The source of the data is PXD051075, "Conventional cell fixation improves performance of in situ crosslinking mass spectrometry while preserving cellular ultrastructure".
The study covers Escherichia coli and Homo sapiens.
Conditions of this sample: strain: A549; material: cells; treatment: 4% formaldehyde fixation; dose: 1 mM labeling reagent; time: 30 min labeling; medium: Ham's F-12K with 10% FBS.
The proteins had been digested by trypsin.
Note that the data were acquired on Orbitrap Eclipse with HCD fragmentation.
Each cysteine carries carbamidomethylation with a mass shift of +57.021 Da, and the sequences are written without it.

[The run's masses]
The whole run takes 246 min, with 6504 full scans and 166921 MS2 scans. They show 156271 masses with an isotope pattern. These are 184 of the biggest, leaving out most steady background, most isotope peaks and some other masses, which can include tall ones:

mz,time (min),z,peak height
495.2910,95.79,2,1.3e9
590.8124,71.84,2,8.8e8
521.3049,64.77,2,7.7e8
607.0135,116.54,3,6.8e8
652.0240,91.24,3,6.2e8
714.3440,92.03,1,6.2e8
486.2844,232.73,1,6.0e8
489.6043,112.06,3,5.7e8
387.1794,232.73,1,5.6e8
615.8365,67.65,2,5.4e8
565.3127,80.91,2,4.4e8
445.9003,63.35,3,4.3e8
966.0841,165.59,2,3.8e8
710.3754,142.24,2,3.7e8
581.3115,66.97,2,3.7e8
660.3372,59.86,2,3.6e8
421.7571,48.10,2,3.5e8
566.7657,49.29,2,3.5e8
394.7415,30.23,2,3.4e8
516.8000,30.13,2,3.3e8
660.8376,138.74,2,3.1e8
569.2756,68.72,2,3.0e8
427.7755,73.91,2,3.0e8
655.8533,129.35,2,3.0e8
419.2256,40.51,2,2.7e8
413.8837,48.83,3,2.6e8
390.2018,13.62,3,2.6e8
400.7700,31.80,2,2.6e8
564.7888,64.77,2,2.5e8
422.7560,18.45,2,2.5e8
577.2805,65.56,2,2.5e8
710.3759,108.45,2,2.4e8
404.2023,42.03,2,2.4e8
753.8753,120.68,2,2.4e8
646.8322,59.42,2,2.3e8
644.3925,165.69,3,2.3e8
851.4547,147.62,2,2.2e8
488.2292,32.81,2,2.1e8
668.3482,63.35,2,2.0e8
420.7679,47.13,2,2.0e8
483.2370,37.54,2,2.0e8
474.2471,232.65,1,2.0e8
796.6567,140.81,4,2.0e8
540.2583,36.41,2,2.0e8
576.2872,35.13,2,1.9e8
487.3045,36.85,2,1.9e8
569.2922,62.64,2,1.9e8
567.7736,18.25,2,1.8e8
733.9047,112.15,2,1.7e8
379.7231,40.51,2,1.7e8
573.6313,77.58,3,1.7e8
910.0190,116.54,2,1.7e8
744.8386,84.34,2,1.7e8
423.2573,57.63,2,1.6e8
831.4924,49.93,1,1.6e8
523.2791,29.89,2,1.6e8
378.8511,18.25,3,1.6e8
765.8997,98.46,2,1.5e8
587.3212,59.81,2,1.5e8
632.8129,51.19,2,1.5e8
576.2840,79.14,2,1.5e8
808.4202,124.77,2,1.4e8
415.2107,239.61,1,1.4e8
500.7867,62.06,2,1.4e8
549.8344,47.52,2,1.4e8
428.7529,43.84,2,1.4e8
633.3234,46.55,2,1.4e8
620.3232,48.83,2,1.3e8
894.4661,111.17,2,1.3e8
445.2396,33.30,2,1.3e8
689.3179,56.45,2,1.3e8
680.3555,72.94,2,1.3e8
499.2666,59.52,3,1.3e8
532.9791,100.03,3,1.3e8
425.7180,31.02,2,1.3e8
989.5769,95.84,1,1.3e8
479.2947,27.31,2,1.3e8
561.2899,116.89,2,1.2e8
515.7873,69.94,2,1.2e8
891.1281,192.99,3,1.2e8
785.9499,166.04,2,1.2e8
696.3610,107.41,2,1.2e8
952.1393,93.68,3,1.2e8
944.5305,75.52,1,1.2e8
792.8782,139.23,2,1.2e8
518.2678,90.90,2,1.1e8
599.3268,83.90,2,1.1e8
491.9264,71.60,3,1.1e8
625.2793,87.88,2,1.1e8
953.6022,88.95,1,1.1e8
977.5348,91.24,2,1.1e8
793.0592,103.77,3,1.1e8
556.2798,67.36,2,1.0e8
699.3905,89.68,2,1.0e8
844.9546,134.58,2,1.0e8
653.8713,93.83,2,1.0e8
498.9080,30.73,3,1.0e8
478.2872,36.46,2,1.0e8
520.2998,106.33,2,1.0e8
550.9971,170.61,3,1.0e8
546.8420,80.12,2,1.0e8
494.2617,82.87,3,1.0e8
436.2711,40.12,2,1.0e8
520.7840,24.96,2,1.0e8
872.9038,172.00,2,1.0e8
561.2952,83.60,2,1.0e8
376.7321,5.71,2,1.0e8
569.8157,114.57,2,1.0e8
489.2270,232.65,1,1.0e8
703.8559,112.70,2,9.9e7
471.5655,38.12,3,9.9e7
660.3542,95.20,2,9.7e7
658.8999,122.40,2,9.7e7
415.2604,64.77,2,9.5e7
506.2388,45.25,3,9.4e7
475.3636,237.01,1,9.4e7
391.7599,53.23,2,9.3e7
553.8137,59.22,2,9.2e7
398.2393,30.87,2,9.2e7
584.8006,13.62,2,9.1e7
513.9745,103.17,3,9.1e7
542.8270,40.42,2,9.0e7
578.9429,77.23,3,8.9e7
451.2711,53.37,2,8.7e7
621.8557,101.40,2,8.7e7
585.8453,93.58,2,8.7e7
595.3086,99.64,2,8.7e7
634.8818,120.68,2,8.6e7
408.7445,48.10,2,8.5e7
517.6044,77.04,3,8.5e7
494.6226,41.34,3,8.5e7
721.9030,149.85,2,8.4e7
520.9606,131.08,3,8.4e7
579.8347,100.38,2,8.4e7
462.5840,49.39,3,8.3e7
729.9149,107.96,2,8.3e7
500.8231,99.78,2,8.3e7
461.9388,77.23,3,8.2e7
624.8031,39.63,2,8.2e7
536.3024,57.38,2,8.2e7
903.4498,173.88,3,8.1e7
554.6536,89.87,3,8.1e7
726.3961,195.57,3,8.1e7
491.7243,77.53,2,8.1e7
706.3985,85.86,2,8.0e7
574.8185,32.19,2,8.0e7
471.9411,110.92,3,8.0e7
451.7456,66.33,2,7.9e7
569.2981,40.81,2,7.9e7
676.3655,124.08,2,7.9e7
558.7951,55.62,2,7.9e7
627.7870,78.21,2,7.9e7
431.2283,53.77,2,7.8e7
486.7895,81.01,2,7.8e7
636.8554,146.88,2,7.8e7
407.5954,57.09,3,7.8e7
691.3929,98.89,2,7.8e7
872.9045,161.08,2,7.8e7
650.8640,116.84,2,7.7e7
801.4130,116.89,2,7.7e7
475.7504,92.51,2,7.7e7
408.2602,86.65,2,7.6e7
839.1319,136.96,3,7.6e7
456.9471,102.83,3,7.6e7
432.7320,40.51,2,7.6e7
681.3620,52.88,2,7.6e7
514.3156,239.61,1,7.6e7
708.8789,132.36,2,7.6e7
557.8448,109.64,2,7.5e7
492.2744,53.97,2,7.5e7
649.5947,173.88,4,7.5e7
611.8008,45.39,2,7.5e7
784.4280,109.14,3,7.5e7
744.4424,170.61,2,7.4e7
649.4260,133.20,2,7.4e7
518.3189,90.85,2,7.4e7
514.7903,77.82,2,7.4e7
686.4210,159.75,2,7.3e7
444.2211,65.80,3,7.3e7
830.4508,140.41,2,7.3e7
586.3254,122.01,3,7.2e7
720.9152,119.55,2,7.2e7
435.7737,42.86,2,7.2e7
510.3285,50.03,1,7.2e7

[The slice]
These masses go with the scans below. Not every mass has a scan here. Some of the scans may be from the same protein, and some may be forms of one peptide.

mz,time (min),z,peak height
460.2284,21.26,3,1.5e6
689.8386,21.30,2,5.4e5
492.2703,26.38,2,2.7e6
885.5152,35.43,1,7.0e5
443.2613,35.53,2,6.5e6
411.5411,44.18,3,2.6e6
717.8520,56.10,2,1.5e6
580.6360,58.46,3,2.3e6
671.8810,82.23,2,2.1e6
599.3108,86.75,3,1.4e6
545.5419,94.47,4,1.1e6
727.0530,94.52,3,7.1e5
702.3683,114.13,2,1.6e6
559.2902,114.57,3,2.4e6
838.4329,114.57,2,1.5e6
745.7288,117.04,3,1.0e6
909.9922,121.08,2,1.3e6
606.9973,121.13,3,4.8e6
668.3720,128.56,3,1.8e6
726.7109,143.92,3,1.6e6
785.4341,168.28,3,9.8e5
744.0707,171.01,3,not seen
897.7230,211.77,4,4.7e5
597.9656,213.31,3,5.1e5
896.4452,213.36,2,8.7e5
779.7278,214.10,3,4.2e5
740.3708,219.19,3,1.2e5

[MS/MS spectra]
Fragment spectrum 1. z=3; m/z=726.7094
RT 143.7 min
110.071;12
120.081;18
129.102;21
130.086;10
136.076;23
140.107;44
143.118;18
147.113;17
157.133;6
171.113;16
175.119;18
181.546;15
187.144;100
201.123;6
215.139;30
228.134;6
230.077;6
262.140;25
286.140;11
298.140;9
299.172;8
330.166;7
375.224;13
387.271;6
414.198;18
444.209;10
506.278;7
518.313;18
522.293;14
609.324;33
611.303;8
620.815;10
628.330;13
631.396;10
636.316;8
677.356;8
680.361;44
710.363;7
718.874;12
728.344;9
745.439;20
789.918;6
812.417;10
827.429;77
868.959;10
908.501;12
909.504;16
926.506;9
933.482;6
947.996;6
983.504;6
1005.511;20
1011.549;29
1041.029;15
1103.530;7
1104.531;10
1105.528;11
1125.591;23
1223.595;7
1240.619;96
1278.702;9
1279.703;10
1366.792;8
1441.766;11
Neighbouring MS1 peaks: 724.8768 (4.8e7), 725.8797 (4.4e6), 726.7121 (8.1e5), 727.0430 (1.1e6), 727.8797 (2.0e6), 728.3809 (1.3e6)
Labelled peaks: 110.071 = imm(H), 136.076 = imm(Y), 143.118 = a2, 171.113 = b2, 175.119 = y1, 286.140 = b3, 387.271 = y3, 518.313 = y4, 631.396 = y5, 745.439 = y6, 908.501 = y7
Candidate sequences:
- VADMALHYANK(+56.03)YNIMLVR, very low, 35%

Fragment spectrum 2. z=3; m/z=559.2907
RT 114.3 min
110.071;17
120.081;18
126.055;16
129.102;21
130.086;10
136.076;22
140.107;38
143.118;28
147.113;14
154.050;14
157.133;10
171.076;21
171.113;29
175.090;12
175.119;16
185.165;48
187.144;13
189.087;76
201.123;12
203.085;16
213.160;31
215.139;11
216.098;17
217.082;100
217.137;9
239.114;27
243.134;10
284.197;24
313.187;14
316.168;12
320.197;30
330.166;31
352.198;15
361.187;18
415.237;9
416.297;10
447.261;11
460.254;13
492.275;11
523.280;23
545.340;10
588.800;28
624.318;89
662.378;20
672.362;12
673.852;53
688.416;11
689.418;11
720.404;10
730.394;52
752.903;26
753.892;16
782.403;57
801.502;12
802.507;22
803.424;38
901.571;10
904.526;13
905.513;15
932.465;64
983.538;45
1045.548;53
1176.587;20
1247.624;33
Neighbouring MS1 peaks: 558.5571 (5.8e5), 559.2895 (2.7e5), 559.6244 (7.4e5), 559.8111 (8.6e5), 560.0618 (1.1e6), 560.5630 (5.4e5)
Labelled peaks: 129.102 = y1-H2O, 130.086 = y1-NH3, 143.118 = int(VA-CO), 147.113 = y1, 171.113 = int(VA), 175.090 = int(AM-CO), 185.165 = int(LV-CO), 189.087 = a2, 203.085 = int(AM), 213.160 = int(LV), 215.139 = int(EL-CO), 217.082 = b2, 243.134 = int(EL), 284.197 = int(LVA), 316.168 = int(AML), 330.166 = b3, 415.237 = int(LVAM), 416.297 = y3, 523.280 = y8++, 545.340 = y4, 588.800 = y9++, 624.318 = y10++, 673.852 = y11++, 730.394 = y12++, 803.424 = y6, 932.465 = y7, 1045.548 = y8, 1176.587 = y9, 1247.624 = y10
Candidate sequences:
- SELVAMLEEEELRK, high, 99%

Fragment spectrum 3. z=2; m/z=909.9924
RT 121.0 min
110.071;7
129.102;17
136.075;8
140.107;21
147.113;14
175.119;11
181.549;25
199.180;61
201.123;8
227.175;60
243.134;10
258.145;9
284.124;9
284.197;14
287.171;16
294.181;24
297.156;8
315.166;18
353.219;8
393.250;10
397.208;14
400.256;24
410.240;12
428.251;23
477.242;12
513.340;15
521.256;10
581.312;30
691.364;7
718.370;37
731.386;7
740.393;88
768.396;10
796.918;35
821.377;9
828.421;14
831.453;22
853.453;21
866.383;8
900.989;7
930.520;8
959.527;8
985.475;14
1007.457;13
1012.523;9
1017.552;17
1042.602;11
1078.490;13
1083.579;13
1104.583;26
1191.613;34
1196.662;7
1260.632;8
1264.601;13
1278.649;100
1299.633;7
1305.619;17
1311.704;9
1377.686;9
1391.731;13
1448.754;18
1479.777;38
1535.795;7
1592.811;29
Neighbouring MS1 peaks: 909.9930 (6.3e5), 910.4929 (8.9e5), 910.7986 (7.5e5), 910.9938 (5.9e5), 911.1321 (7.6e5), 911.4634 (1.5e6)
Labelled peaks: 110.071 = imm(H), 129.102 = y1-H2O, 147.113 = y1, 199.180 = a2, 201.123 = int(IS), 227.175 = b2, 258.145 = int(LGS), 284.197 = b3, 294.181 = y2, 315.166 = int(LGSG), 353.219 = b4-H2O, 393.250 = y3, 400.256 = a5, 410.240 = b5-H2O, 428.251 = b5, 581.312 = y5, 718.370 = y6, 768.396 = y15++, 831.453 = y7, 853.453 = y17++, 900.989 = parent-H2O++, 930.520 = y8, 1017.552 = y9, 1104.583 = y10, 1191.613 = y11, 1260.632 = y12-H2O, 1278.649 = y12, 1391.731 = y13, 1448.754 = y14, 1535.795 = y15, 1592.811 = y16
Candidate sequences:
- ILGSGISSSSVLHGMVFK, high, 99%

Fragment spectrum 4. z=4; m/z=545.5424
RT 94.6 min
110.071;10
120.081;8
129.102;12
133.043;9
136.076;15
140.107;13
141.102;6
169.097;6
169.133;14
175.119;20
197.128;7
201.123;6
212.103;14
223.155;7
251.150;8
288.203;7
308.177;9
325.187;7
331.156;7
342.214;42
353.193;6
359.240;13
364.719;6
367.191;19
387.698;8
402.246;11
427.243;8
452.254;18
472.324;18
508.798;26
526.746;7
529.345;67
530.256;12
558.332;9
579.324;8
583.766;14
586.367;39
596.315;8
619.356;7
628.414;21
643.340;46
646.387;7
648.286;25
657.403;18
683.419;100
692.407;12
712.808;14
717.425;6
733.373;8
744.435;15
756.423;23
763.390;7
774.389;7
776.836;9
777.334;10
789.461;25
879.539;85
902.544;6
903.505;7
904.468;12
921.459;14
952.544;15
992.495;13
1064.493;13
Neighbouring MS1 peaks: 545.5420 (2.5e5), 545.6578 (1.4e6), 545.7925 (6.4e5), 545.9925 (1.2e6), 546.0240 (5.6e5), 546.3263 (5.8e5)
Labelled peaks: 110.071 = imm(H), 133.043 = imm(C(cam)), 175.119 = y1, 288.203 = y2, 325.187 = int(LPN), 402.246 = y3, 452.254 = b8++, 508.798 = b9++, 558.332 = b10++, 579.324 = b5, 586.367 = y4, 657.403 = y5, 692.407 = b6, 744.435 = y6, 789.461 = b7, 903.505 = b8, 904.468 = y7, 1064.493 = y8
Candidate sequences:
- KAHEILPNLVCCSAK(+56.03)NLR, fairly high, 90%

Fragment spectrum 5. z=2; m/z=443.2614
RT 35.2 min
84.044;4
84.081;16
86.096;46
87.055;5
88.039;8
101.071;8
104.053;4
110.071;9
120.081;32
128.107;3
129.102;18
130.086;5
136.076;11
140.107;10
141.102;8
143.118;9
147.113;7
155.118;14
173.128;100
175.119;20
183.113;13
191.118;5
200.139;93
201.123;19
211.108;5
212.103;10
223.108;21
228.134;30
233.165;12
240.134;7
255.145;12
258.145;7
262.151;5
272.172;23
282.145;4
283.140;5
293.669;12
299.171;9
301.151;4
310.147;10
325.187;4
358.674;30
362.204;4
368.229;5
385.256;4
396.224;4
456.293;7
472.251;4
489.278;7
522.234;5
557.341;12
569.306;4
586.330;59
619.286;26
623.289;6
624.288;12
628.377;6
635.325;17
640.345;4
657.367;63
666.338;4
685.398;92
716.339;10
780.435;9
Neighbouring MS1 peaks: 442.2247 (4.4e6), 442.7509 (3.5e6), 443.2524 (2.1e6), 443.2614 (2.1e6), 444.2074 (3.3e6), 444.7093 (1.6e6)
Labelled peaks: 86.096 = imm(L/I), 173.128 = a2, 175.119 = y1, 183.113 = b2-H2O, 201.123 = b2, 240.134 = b3-H2O, 255.145 = y2-NH3, 258.145 = b3, 272.172 = y2, 301.151 = int(GATA), 368.229 = y3-NH3, 385.256 = y3, 456.293 = y4, 557.341 = y5, 628.377 = y6, 685.398 = y7
Candidate sequences:
- TVGATALPR, high, 99%
Probable co-eluting peptide: NIAPNISR, charge 2, m/z 442.75; its peaks: 228.134 = b2, 262.151 = y2, 299.171 = b3, 396.224 = b4, 489.278 = y4, 586.330 = y5, 657.367 = y6

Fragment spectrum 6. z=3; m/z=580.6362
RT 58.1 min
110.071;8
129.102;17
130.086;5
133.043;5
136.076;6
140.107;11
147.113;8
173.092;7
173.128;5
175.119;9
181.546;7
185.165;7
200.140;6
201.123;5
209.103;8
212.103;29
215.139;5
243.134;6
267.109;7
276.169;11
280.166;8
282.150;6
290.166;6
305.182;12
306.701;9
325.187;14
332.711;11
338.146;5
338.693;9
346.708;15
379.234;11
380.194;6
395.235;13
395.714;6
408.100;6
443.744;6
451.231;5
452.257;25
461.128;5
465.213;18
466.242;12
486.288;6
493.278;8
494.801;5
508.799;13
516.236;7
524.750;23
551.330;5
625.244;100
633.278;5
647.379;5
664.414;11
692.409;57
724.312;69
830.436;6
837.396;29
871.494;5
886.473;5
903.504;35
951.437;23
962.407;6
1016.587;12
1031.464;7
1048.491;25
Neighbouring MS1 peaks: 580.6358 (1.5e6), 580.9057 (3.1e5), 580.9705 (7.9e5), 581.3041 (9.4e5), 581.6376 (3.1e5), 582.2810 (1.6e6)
Relative to scan 4, the neutral mass is about 439.25 Da lighter. The peaks in common include scan 4's b6, b8, b8++ and b9++. Moved by the same mass: that scan's y4 to 147.113 (y1 here), y6 to 305.182 (y3 here), y7 to 465.213 (y4 here), y8 to 625.244 (y5 here).
Labelled peaks: 110.071 = imm(H), 129.102 = y1-H2O, 130.086 = y1-NH3, 133.043 = imm(C(cam)), 147.113 = y1, 200.140 = b2, 201.123 = y2-NH3, 209.103 = int(AH), 212.103 = int(PN), 215.139 = int(EI-CO), 243.134 = int(EI), 267.109 = int(HE), 290.166 = b5++, 305.182 = y3, 325.187 = int(LPN), 338.146 = int(AHE), 346.708 = b6++, 380.194 = int(HEI), 395.235 = b7++, 408.100 = int(CCS), 443.744 = b8-NH3++, 451.231 = int(AHEI), 452.257 = b8++, 465.213 = y4, 466.242 = b4, 493.278 = int(HEIL), 508.799 = b9++, 516.236 = y9-NH3++, 524.750 = y9++, 625.244 = y5, 664.414 = a6, 692.409 = b6, 724.312 = y6, 837.396 = y7, 886.473 = b8-NH3, 903.504 = b8, 951.437 = y8, 1016.587 = b9, 1031.464 = y9-NH3, 1048.491 = y9
Candidate sequences:
- KAHEILPNLVCCSAK, high, 99%

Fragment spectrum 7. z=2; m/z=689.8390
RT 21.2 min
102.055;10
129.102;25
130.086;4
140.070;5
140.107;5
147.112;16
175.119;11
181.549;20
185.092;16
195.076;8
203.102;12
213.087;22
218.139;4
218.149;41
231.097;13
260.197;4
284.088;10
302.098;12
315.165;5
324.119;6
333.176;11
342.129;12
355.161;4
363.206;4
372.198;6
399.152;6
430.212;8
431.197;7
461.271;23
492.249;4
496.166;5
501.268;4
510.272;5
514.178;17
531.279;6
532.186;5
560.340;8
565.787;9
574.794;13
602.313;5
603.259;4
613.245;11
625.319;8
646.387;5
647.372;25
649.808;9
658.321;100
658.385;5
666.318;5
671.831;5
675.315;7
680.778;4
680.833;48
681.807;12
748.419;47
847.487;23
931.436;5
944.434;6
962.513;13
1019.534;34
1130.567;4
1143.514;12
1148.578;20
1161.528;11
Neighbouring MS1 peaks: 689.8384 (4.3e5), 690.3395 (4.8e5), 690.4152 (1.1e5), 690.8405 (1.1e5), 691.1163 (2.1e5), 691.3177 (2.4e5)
Labelled peaks: 102.055 = a1, 129.102 = y1-H2O, 130.086 = y1-NH3, 147.112 = y1, 203.102 = a2, 213.087 = b2-H2O, 218.149 = y2, 231.097 = b2, 284.088 = int(EGD-H2O), 302.098 = int(EGD), 315.165 = y3-H2O, 333.176 = y3, 342.129 = b3-H2O, 399.152 = b4-H2O, 461.271 = y4, 501.268 = y10-H2O++, 510.272 = y10++, 514.178 = b5-H2O, 532.186 = b5, 560.340 = y5, 565.787 = y11-H2O++, 574.794 = y11++, 613.245 = b6-H2O, 625.319 = y12++, 647.372 = y6, 680.833 = parent-H2O++, 748.419 = y7, 847.487 = y8, 962.513 = y9, 1019.534 = y10, 1130.567 = y11-H2O, 1143.514 = b11-H2O, 1148.578 = y11, 1161.528 = b11
Candidate sequences:
- ETEGDVTSVKDAK, high, 99%

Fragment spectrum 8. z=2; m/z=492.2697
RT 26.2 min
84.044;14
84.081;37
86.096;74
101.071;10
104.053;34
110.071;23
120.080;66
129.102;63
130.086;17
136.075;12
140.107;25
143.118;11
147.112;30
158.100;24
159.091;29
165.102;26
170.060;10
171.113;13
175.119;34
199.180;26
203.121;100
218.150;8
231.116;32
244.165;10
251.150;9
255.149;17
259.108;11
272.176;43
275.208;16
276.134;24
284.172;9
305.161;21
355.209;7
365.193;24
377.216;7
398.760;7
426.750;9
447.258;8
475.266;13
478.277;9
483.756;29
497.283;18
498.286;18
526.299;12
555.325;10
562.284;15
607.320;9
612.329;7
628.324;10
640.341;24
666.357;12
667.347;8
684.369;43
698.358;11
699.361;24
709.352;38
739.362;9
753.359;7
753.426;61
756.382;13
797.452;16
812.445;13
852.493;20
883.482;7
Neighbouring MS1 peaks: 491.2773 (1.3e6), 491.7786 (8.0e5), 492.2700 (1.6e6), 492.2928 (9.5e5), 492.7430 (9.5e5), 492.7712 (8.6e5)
Labelled peaks: 84.044 = imm(E-H2O), 84.081 = imm(K-NH3), 86.096 = imm(L/I), 104.053 = imm(M), 110.071 = imm(H), 129.102 = y1-H2O, 130.086 = y1-NH3, 147.112 = y1, 203.121 = a2, 231.116 = b2, 365.193 = int(INH), 377.216 = y6++, 426.750 = y7++, 478.277 = int(INHL), 483.756 = parent-NH3++, 526.299 = y4, 640.341 = y5, 753.426 = y6, 852.493 = y7
Candidate sequences:
- MVINHLEK, high, 99%

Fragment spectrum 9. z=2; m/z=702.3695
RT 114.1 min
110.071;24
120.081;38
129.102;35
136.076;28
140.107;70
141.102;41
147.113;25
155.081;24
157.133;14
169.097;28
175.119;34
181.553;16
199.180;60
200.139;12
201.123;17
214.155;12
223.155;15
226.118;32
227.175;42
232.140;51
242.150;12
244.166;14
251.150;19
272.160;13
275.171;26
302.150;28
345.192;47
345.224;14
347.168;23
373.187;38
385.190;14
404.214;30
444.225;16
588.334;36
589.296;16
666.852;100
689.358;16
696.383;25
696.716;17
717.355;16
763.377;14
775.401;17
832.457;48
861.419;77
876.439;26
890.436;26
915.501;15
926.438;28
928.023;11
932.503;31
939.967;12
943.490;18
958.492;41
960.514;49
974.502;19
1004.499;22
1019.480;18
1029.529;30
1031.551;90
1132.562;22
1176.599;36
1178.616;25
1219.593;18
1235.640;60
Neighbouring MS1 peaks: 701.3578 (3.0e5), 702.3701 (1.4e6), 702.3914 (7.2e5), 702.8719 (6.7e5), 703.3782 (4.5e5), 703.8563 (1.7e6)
Labelled peaks: 120.081 = imm(F), 129.102 = y1-H2O, 141.102 = a2, 147.113 = y1, 169.097 = b2, 200.139 = y2-H2O, 201.123 = y2-NH3, 226.118 = b3, 275.171 = y3, 302.150 = int(PGF), 345.192 = a4, 373.187 = b4, 404.214 = y4, 444.225 = b5, 588.334 = y5, 666.852 = y12++, 832.457 = y7, 943.490 = y8-NH3, 960.514 = y8, 1031.551 = y9, 1178.616 = y10, 1235.640 = y11
Candidate sequences:
- APGFAQMLK(+56.03)EGAK, fairly high, 90%

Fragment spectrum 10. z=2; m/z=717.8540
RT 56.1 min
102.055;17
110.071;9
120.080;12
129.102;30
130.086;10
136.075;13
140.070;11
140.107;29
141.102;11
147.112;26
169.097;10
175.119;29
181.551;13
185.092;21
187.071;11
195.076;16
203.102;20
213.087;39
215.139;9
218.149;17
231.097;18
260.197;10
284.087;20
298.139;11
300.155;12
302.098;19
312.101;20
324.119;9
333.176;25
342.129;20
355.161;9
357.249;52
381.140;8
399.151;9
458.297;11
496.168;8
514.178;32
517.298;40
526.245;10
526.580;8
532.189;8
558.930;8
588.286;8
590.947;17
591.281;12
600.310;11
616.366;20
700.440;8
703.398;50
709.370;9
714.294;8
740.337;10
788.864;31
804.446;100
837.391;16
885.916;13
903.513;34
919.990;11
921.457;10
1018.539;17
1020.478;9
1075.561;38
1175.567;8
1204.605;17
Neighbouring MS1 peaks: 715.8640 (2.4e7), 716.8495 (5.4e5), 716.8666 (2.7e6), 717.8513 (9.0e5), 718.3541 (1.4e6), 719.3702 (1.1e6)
Compared with scan 7, this peptide measures about 56.03 Da heavier. The peaks in common include that scan's b2, b5, y1, y2 and y3. Shifted by that mass: that scan's y4 to 517.298, y5 to 616.366, y6 to 703.398, y7 to 804.446, y8 to 903.513.
Labelled peaks: 102.055 = a1, 129.102 = y1-H2O, 130.086 = y1-NH3, 147.112 = y1, 187.071 = int(EG), 203.102 = a2, 213.087 = b2-H2O, 218.149 = y2, 231.097 = b2, 284.087 = int(EGD-H2O), 300.155 = int(K(+56.03)D), 302.098 = int(EGD), 333.176 = y3, 342.129 = b3-H2O, 399.151 = b4-H2O, 514.178 = b5-H2O, 517.298 = y4, 532.189 = b5, 616.366 = y5, 703.398 = y6, 714.294 = b7-H2O, 804.446 = y7, 903.513 = y8, 1018.539 = y9, 1075.561 = y10, 1204.605 = y11
Candidate sequences:
- ETEGDVTSVK(+56.03)DAK, fairly high, 90%

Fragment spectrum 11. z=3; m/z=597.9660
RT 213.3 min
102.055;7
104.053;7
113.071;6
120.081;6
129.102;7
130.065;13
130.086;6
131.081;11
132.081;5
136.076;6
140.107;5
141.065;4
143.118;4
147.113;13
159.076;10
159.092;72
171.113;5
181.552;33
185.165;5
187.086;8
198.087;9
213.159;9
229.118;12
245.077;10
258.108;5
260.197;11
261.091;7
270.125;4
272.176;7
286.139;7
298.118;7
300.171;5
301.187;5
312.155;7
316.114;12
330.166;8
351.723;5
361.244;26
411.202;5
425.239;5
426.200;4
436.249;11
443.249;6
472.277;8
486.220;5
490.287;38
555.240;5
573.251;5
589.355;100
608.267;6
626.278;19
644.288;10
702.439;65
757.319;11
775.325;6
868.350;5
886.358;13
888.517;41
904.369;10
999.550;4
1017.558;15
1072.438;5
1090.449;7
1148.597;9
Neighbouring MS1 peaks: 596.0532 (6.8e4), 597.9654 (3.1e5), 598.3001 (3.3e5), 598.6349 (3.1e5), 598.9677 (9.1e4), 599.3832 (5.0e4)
Labelled peaks: 102.055 = imm(E), 104.053 = imm(M), 129.102 = y1-H2O, 130.086 = y1-NH3, 131.081 = a2, 141.065 = b2-H2O, 143.118 = int(GL-CO), 147.113 = y1, 159.076 = b2, 159.092 = imm(W), 171.113 = int(GL), 185.165 = int(LV-CO), 198.087 = b3-H2O, 213.159 = int(LV), 229.118 = int(LD), 245.077 = int(DE), 260.197 = y2, 261.091 = int(ME), 272.176 = int(WL-CO), 286.139 = int(GLD), 300.171 = int(WL), 312.155 = int(VET-H2O), 316.114 = int(DEA), 330.166 = int(VET), 351.723 = y6++, 361.244 = y3, 426.200 = b5-H2O, 436.249 = y7-NH3++, 443.249 = int(LVET), 472.277 = y4-H2O, 490.287 = y4, 555.240 = b6-H2O, 573.251 = b6, 589.355 = y5, 626.278 = b7-H2O, 644.288 = b7, 702.439 = y6, 757.319 = b8-H2O, 775.325 = b8, 886.358 = b9-H2O, 888.517 = y7, 904.369 = b9, 999.550 = y8-H2O, 1017.558 = y8, 1072.438 = b10-H2O, 1090.449 = b10, 1148.597 = y9
Candidate sequences:
- GTGLDEAMEWLVETLK, high, 99%

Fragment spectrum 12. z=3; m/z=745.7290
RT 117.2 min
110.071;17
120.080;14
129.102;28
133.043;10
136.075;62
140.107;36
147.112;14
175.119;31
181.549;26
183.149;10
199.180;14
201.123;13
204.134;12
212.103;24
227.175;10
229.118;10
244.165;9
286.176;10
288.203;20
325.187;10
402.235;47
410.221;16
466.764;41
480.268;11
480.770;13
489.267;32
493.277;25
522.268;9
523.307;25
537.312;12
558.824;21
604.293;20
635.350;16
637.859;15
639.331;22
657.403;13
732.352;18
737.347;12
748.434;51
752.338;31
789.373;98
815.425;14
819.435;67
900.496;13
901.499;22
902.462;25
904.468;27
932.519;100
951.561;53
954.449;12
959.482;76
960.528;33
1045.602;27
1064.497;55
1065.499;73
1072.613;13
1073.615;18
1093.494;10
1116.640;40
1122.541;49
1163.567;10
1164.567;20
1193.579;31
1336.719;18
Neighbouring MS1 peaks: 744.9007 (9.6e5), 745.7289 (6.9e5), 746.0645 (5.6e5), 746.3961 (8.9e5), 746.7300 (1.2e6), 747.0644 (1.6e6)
Against scan 4, the neutral mass is about 56.02 Da heavier. The peaks in common include that scan's y1, y2, y5, y7 and y8. Shifted by that mass, divided by the ion's charge: scan 4's b5 to 635.350, b6 to 748.434, b8++ to 480.268.
Labelled peaks: 110.071 = imm(H), 133.043 = imm(C(cam)), 175.119 = y1, 288.203 = y2, 480.268 = b8++, 480.770 = b8++ isotope, 522.268 = b4, 635.350 = b5, 657.403 = y5, 748.434 = b6, 904.468 = y7, 1064.497 = y8, 1065.499 = y8 isotope, 1072.613 = b9, 1163.567 = y9
Candidate sequences:
- K(+56.03)AHEILPNLVCCSAK(+56.03)NLR, medium, 65%

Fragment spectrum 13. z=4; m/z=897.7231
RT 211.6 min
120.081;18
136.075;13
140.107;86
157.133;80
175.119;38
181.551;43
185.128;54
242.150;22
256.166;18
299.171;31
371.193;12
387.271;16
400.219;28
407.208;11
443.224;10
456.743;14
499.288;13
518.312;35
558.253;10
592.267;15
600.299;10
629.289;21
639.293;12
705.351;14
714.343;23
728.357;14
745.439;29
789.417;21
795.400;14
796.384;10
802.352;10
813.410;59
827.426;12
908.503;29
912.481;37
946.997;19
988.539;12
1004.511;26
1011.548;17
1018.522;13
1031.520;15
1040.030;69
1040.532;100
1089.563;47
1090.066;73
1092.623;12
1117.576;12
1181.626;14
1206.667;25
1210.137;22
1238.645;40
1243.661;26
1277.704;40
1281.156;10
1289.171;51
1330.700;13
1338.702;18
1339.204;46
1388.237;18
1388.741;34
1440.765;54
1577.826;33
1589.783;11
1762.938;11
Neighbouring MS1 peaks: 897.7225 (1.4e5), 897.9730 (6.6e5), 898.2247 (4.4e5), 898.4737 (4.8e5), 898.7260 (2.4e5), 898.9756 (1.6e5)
Labelled peaks: 136.075 = imm(Y), 157.133 = a2, 175.119 = y1, 185.128 = b2, 242.150 = int(GK(+56.03)), 256.166 = b3, 299.171 = int(NK(+56.03)), 371.193 = b4, 387.271 = y3, 400.219 = int(TGGK(+56.03)), 518.312 = y4, 600.299 = b7, 714.343 = b8, 745.439 = y6, 789.417 = y12++, 795.400 = b9-H2O, 796.384 = b9-NH3, 813.410 = b9, 908.503 = y7, 912.481 = b10, 946.997 = y15++, 1004.511 = y16++, 1011.548 = b11, 1031.520 = y17-NH3++, 1040.030 = y17++, 1040.532 = y17++ isotope, 1089.563 = y18++, 1090.066 = y18++ isotope, 1092.623 = y8, 1181.626 = y19++, 1206.667 = y9, 1210.137 = y20++, 1238.645 = y21++, 1277.704 = y10, 1289.171 = y22++, 1338.702 = y23++, 1339.204 = y23++ isotope, 1388.237 = y24++, 1388.741 = y24++ isotope, 1440.765 = y11, 1577.826 = y12
Candidate sequences:
- AIADTGANVVVTGGK(+56.03)VADMALHYANK(+56.03)YNIMLVR, fairly high, 90%

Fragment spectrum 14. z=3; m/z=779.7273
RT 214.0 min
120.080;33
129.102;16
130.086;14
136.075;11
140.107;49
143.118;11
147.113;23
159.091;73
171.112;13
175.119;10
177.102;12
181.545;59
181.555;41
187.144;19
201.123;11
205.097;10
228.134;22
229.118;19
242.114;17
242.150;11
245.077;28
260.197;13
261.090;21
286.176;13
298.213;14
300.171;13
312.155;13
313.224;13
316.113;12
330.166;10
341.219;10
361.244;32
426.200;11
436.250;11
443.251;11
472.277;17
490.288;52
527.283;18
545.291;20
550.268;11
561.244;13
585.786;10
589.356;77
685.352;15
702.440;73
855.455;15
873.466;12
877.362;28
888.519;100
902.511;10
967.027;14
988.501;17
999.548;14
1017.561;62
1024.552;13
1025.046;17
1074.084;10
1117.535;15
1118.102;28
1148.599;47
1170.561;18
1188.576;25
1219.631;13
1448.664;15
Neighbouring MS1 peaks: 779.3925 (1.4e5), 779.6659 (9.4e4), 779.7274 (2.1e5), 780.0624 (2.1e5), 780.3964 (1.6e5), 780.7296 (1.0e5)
Labelled peaks: 129.102 = y1-H2O, 130.086 = y1-NH3, 143.118 = int(GL-CO), 147.113 = y1, 159.091 = imm(W), 171.112 = int(GL), 201.123 = int(LD-CO), 229.118 = int(LD), 242.114 = b3-H2O, 242.150 = int(K(+56.03)G), 245.077 = int(DE), 260.197 = y2, 261.090 = int(ME), 286.176 = y5-H2O++, 300.171 = int(WL), 312.155 = int(VET-H2O), 316.113 = int(DEA), 330.166 = int(VET), 361.244 = y3, 436.250 = y7-NH3++, 443.251 = int(LVET), 472.277 = y4-H2O, 490.288 = y4, 527.283 = b5-H2O, 545.291 = b5, 550.268 = b11-H2O++, 585.786 = b12-H2O++, 589.356 = y5, 685.352 = b7-H2O, 702.440 = y6, 855.455 = b9-H2O, 873.466 = b9, 888.519 = y7, 988.501 = b10, 999.548 = y8-H2O, 1017.561 = y8, 1117.535 = b11, 1148.599 = y9, 1170.561 = b12-H2O, 1188.576 = b12, 1219.631 = y10, 1448.664 = b14
Candidate sequences:
- TSATK(+56.03)GTGLDEAMEWLVETLK isolated at M+1, fairly high, 90%

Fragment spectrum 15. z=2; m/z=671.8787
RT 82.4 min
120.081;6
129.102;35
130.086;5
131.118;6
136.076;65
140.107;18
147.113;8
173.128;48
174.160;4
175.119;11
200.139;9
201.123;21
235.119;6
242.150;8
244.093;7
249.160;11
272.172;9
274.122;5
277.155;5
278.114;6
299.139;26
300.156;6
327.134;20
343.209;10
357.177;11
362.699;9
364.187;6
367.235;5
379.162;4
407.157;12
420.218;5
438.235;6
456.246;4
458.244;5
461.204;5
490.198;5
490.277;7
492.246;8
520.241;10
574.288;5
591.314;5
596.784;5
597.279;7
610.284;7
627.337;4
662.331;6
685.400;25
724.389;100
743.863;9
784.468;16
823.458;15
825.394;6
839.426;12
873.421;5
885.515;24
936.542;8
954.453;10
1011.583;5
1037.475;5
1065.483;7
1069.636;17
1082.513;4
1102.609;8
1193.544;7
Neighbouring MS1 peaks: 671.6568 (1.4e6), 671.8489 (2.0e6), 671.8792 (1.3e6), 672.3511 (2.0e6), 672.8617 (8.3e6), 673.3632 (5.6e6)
Compared with scan 5, the neutral mass is about 457.23 Da heavier. Shared peaks include that scan's y1, y2 and y7.
Labelled peaks: 175.119 = y1, 272.172 = y2, 274.122 = b2, 458.244 = b3, 685.400 = y7, 784.468 = y8, 885.515 = y9, 1069.636 = y10
Candidate sequences:
- LCK(+56.03)TVGATALPR, fairly high, 90%

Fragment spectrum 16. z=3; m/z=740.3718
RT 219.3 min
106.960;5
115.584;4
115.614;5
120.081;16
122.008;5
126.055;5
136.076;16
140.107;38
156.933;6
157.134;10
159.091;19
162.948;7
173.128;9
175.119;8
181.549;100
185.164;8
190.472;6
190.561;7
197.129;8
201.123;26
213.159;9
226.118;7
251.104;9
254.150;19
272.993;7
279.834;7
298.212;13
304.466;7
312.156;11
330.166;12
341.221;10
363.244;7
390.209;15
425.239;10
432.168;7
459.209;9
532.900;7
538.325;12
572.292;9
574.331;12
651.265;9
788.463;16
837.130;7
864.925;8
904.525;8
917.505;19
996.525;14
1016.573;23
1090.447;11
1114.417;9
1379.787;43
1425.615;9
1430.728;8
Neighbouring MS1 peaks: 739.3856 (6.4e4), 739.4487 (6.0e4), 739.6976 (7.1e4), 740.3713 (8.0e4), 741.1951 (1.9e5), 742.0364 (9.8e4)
Labelled peaks: 159.091 = imm(W), 390.209 = y3, 574.331 = y4, 788.463 = y6, 917.505 = y7, 1016.573 = y8, 1090.447 = b10
Candidate sequences:
- GTGLDEAMEWLVETLK(+56.03)SRQ, low, 40%

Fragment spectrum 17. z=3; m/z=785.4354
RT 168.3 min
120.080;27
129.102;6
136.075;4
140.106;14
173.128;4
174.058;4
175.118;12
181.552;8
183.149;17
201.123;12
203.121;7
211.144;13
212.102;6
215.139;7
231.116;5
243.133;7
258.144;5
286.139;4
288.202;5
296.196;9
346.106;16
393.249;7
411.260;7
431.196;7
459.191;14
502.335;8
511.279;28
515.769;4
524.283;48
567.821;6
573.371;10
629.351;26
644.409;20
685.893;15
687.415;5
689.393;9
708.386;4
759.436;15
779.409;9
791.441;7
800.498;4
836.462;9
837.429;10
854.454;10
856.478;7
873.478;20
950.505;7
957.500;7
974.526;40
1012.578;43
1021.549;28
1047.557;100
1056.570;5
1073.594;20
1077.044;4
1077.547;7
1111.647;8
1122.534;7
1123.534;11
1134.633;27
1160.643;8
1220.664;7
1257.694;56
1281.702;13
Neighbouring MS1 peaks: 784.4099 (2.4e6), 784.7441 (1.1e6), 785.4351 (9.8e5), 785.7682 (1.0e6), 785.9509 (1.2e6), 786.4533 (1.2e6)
Labelled peaks: 120.080 = imm(F), 175.118 = y1, 203.121 = a2, 231.116 = b2, 288.202 = y2, 502.335 = y4, 511.279 = b8++, 567.821 = b9++, 573.371 = y5, 644.409 = y6, 708.386 = b6, 759.436 = y7, 837.429 = b7, 873.478 = y8, 957.500 = y9-NH3, 974.526 = y9, 1021.549 = b8, 1056.570 = y10-NH3, 1073.594 = y10, 1134.633 = b9, 1220.664 = y11, 1281.702 = b10
Candidate sequences:
- MVINHLEK(+56.03)LFVTNDAATILR, fairly high, 90%

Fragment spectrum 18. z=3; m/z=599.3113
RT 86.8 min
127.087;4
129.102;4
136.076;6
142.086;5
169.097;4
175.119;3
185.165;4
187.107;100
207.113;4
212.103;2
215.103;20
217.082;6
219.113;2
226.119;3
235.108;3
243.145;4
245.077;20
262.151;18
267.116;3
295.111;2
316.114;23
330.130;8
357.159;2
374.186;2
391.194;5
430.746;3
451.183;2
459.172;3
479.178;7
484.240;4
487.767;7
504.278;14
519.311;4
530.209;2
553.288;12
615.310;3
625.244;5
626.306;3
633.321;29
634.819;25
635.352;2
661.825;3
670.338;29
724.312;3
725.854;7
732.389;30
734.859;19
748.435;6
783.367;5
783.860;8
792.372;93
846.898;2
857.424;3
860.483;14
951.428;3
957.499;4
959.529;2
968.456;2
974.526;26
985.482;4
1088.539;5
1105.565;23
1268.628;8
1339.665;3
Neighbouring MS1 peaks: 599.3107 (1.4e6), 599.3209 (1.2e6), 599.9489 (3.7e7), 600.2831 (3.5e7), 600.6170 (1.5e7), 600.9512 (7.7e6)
Labelled peaks: 129.102 = y1-H2O, 625.244 = y5, 635.352 = b5, 724.312 = y6, 748.435 = b6, 959.529 = b8
Candidate sequences:
- K(+56.03)AHEILPNLVCCSAK, low, 40%

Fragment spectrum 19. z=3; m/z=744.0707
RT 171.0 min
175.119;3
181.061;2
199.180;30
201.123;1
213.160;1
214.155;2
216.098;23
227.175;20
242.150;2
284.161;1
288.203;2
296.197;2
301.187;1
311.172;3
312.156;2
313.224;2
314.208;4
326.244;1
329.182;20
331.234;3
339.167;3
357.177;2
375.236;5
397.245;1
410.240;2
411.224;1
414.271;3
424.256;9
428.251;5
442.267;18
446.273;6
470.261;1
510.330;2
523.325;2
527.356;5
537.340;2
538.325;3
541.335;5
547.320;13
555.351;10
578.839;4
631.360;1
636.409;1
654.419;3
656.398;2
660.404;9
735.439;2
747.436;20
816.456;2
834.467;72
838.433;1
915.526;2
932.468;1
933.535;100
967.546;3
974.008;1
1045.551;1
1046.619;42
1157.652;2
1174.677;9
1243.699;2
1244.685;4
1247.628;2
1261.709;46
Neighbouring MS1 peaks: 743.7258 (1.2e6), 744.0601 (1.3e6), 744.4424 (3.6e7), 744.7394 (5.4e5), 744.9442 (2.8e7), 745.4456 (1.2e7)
Labelled peaks: 329.182 = y5-NH3++, 527.356 = a5, 537.340 = b5-H2O, 538.325 = b5-NH3, 555.351 = b5, 838.433 = y14++, 932.468 = y7, 974.008 = y16++, 1045.551 = y8, 1247.628 = y10
Candidate sequences:
- IGISK(+56.03)SELVAMLEEEELRK, low, 40%

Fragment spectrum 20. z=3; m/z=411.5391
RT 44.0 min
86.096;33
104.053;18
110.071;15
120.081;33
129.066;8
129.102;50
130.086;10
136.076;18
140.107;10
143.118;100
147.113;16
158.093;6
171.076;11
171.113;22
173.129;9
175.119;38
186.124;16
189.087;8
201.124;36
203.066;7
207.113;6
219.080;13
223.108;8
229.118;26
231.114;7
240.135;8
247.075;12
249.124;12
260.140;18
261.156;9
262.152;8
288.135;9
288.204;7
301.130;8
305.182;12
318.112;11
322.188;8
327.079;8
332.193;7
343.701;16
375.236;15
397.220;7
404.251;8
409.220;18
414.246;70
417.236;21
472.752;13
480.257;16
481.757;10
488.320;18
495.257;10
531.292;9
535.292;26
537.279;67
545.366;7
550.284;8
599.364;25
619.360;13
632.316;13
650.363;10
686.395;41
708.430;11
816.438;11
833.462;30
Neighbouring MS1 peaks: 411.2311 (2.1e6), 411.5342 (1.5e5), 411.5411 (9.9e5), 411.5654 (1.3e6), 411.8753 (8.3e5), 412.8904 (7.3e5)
Labelled peaks: 86.096 = imm(L/I), 104.053 = imm(M), 110.071 = imm(H), 129.102 = y1-H2O, 130.086 = y1-NH3, 136.076 = imm(Y), 143.118 = a2, 147.113 = y1, 171.113 = b2, 261.156 = y2, 318.112 = int(ADM), 322.188 = int(ALH), 332.193 = y3, 495.257 = y4, 632.316 = y5, 816.438 = y7
Candidate sequences:
- VADMALHYANK, fairly high, 90%
Probable co-eluting peptide: GIVEFSGKPAAR, charge 3, m/z 411.23; its peaks: 175.119 = y1, 414.246 = y4, 599.364 = y6, 686.395 = y7, 833.462 = y8

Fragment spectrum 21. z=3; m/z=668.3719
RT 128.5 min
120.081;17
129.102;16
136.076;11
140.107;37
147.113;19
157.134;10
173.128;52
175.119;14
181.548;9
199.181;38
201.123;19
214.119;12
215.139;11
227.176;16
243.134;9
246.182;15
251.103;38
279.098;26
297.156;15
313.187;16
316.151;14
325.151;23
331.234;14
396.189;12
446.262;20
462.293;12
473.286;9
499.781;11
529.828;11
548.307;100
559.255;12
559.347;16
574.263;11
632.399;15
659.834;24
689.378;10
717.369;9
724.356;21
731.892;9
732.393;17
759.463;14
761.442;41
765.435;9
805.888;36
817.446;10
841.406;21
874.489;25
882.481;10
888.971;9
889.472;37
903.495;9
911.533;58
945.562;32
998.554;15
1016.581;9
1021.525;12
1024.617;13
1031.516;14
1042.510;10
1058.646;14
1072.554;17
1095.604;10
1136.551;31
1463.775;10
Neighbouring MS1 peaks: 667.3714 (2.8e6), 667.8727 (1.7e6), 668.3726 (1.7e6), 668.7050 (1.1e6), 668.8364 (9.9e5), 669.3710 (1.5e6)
Labelled peaks: 120.081 = imm(F), 129.102 = y1-H2O, 147.113 = y1, 199.181 = a2, 227.176 = b2, 331.234 = y2, 499.781 = y8-NH3++, 731.892 = y13++, 765.435 = y6, 888.971 = y17++, 889.472 = b10, 998.554 = y8-NH3
Candidate sequences:
- ILGSGISSSSVLHGMVFK(+56.03)K, low, 40%

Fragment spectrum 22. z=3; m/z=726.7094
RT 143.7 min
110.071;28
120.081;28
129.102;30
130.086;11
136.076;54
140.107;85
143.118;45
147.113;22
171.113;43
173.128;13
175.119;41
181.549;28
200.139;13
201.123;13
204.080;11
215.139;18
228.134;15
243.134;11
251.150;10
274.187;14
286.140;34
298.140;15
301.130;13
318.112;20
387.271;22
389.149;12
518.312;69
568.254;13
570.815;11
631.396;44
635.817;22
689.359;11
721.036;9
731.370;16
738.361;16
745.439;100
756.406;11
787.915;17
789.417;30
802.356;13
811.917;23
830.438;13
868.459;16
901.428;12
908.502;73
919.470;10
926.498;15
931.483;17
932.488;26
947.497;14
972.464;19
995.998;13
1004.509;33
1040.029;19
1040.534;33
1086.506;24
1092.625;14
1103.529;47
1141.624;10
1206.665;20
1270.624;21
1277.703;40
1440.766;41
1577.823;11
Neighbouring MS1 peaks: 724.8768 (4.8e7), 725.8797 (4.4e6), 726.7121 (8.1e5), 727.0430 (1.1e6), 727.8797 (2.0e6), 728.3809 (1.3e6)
Relative to scan 13, the neutral mass is about 1409.76 Da lighter. Shared peaks include scan 13's y8, y9, y10, y11, y12, y12++, y16++ and y17++.
Labelled peaks: 110.071 = imm(H), 136.076 = imm(Y), 143.118 = a2, 171.113 = b2, 175.119 = y1, 200.139 = int(NI-CO), 228.134 = int(NI), 251.150 = int(LH), 274.187 = y2, 286.140 = b3, 301.130 = int(HY), 318.112 = int(ADM), 387.271 = y3, 389.149 = int(ADMA), 518.312 = y4, 631.396 = y5, 635.817 = b11++, 721.036 = parent-NH3+++, 738.361 = b7, 745.439 = y6, 789.417 = y12++, 901.428 = b8, 908.502 = y7, 972.464 = b9, 995.998 = y16-NH3++, 1004.509 = y16++, 1040.029 = y17++, 1040.534 = y17++ isotope, 1086.506 = b10, 1092.625 = y8, 1206.665 = y9, 1270.624 = b11, 1277.703 = y10, 1440.766 = y11, 1577.823 = y12
Candidate sequences:
- VADMALHYANK(+56.03)YNIMLVR, fairly high, 90%

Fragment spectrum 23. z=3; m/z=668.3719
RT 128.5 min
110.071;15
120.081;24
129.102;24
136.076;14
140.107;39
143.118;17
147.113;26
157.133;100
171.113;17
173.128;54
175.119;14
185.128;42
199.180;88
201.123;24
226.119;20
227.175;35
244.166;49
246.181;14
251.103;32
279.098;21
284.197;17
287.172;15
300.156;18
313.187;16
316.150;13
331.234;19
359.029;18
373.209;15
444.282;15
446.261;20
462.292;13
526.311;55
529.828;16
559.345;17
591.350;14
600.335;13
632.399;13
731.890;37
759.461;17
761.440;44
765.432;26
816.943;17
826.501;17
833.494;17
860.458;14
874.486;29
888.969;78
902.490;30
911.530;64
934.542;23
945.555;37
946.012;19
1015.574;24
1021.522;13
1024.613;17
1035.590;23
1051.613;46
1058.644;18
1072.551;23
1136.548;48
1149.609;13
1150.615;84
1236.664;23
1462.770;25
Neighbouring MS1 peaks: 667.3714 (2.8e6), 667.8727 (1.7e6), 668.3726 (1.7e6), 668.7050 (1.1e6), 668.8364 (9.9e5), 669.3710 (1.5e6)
Against scan 3, the neutral mass is about 184.12 Da heavier. Recurring here: scan 3's b2, b3 and y1. Shifted by that mass, divided by the ion's charge: scan 3's y5 to 765.432 (y6 here), y6 to 902.490 (y7 here), y7 to 1015.574 (y8 here), y12 to 1462.770 (y13 here), y15++ to 860.458 (y16++ here).
Labelled peaks: 110.071 = imm(H), 120.081 = imm(F), 129.102 = y1-H2O, 147.113 = y1, 199.180 = a2, 227.175 = b2, 284.197 = b3, 331.234 = y2, 731.890 = y13++, 765.432 = y6, 816.943 = y15++, 860.458 = y16++, 888.969 = y17++, 902.490 = y7, 1015.574 = y8, 1462.770 = y13
Candidate sequences:
- ILGSGISSSSVLHGMVFK(+56.03)K, fairly high, 90%

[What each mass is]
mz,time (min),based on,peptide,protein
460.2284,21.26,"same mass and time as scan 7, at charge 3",ETEGDVTSVKDAK,CCT8
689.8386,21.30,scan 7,ETEGDVTSVKDAK,CCT8
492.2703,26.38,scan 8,MVINHLEK,CCT8
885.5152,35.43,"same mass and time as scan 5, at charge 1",TVGATALPR,CCT8
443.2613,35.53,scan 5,TVGATALPR,CCT8
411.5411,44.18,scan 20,VADMALHYANK,CCT8
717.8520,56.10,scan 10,ETEGDVTSVK(+56.03)DAK,CCT8
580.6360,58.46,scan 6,KAHEILPNLVCCSAK,CCT8
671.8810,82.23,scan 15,LCK(+56.03)TVGATALPR,CCT8
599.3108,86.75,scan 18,K(+56.03)AHEILPNLVCCSAK (only a guess),"CCT8, if the peptide is right"
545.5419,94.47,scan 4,KAHEILPNLVCCSAK(+56.03)NLR,CCT8
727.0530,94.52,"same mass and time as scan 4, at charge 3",KAHEILPNLVCCSAK(+56.03)NLR,CCT8
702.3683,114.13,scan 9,APGFAQMLK(+56.03)EGAK,CCT8
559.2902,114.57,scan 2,SELVAMLEEEELRK,ARL1
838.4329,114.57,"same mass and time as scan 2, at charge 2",SELVAMLEEEELRK,ARL1
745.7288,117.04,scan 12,K(+56.03)AHEILPNLVCCSAK(+56.03)NLR (uncertain),"CCT8, if the peptide is right"
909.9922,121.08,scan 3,ILGSGISSSSVLHGMVFK,CCT8
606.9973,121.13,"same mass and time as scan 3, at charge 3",ILGSGISSSSVLHGMVFK,CCT8
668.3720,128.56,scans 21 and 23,ILGSGISSSSVLHGMVFK(+56.03)K,CCT8
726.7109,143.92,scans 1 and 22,VADMALHYANK(+56.03)YNIMLVR,CCT8
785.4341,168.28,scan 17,MVINHLEK(+56.03)LFVTNDAATILR,CCT8
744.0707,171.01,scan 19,IGISK(+56.03)SELVAMLEEEELRK (only a guess),"ARL1, if the peptide is right"
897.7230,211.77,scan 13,AIADTGANVVVTGGK(+56.03)VADMALHYANK(+56.03)YNIMLVR,CCT8
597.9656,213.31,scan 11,GTGLDEAMEWLVETLK,ARL1
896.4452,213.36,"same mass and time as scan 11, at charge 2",GTGLDEAMEWLVETLK,ARL1
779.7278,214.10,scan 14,TSATK(+56.03)GTGLDEAMEWLVETLK isolated at M+1,ARL1
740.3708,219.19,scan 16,GTGLDEAMEWLVETLK(+56.03)SRQ (only a guess),"ARL1, if the peptide is right"

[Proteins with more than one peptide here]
- Scans 2, 11 and 14: 3 peptides of ADP-ribosylation factor-like protein 1 (ARL1, P40616). These scans cover residues 105-118 and 158-178 of its 181 residues. Scans 16 and 19 may belong here too.
- Scans 3, 4, 5, 6, 7, 8, 9, 10, 13, 15, 17, 20, 22 and 23: 13 peptides of T-complex protein 1 subunit theta (CCT8, P50990). These scans cover residues 8-20, 55-74, 138-155, 207-238, 282-314 and 324-335 of its 548 residues. Scans 1, 12, 18 and 21 may belong here too.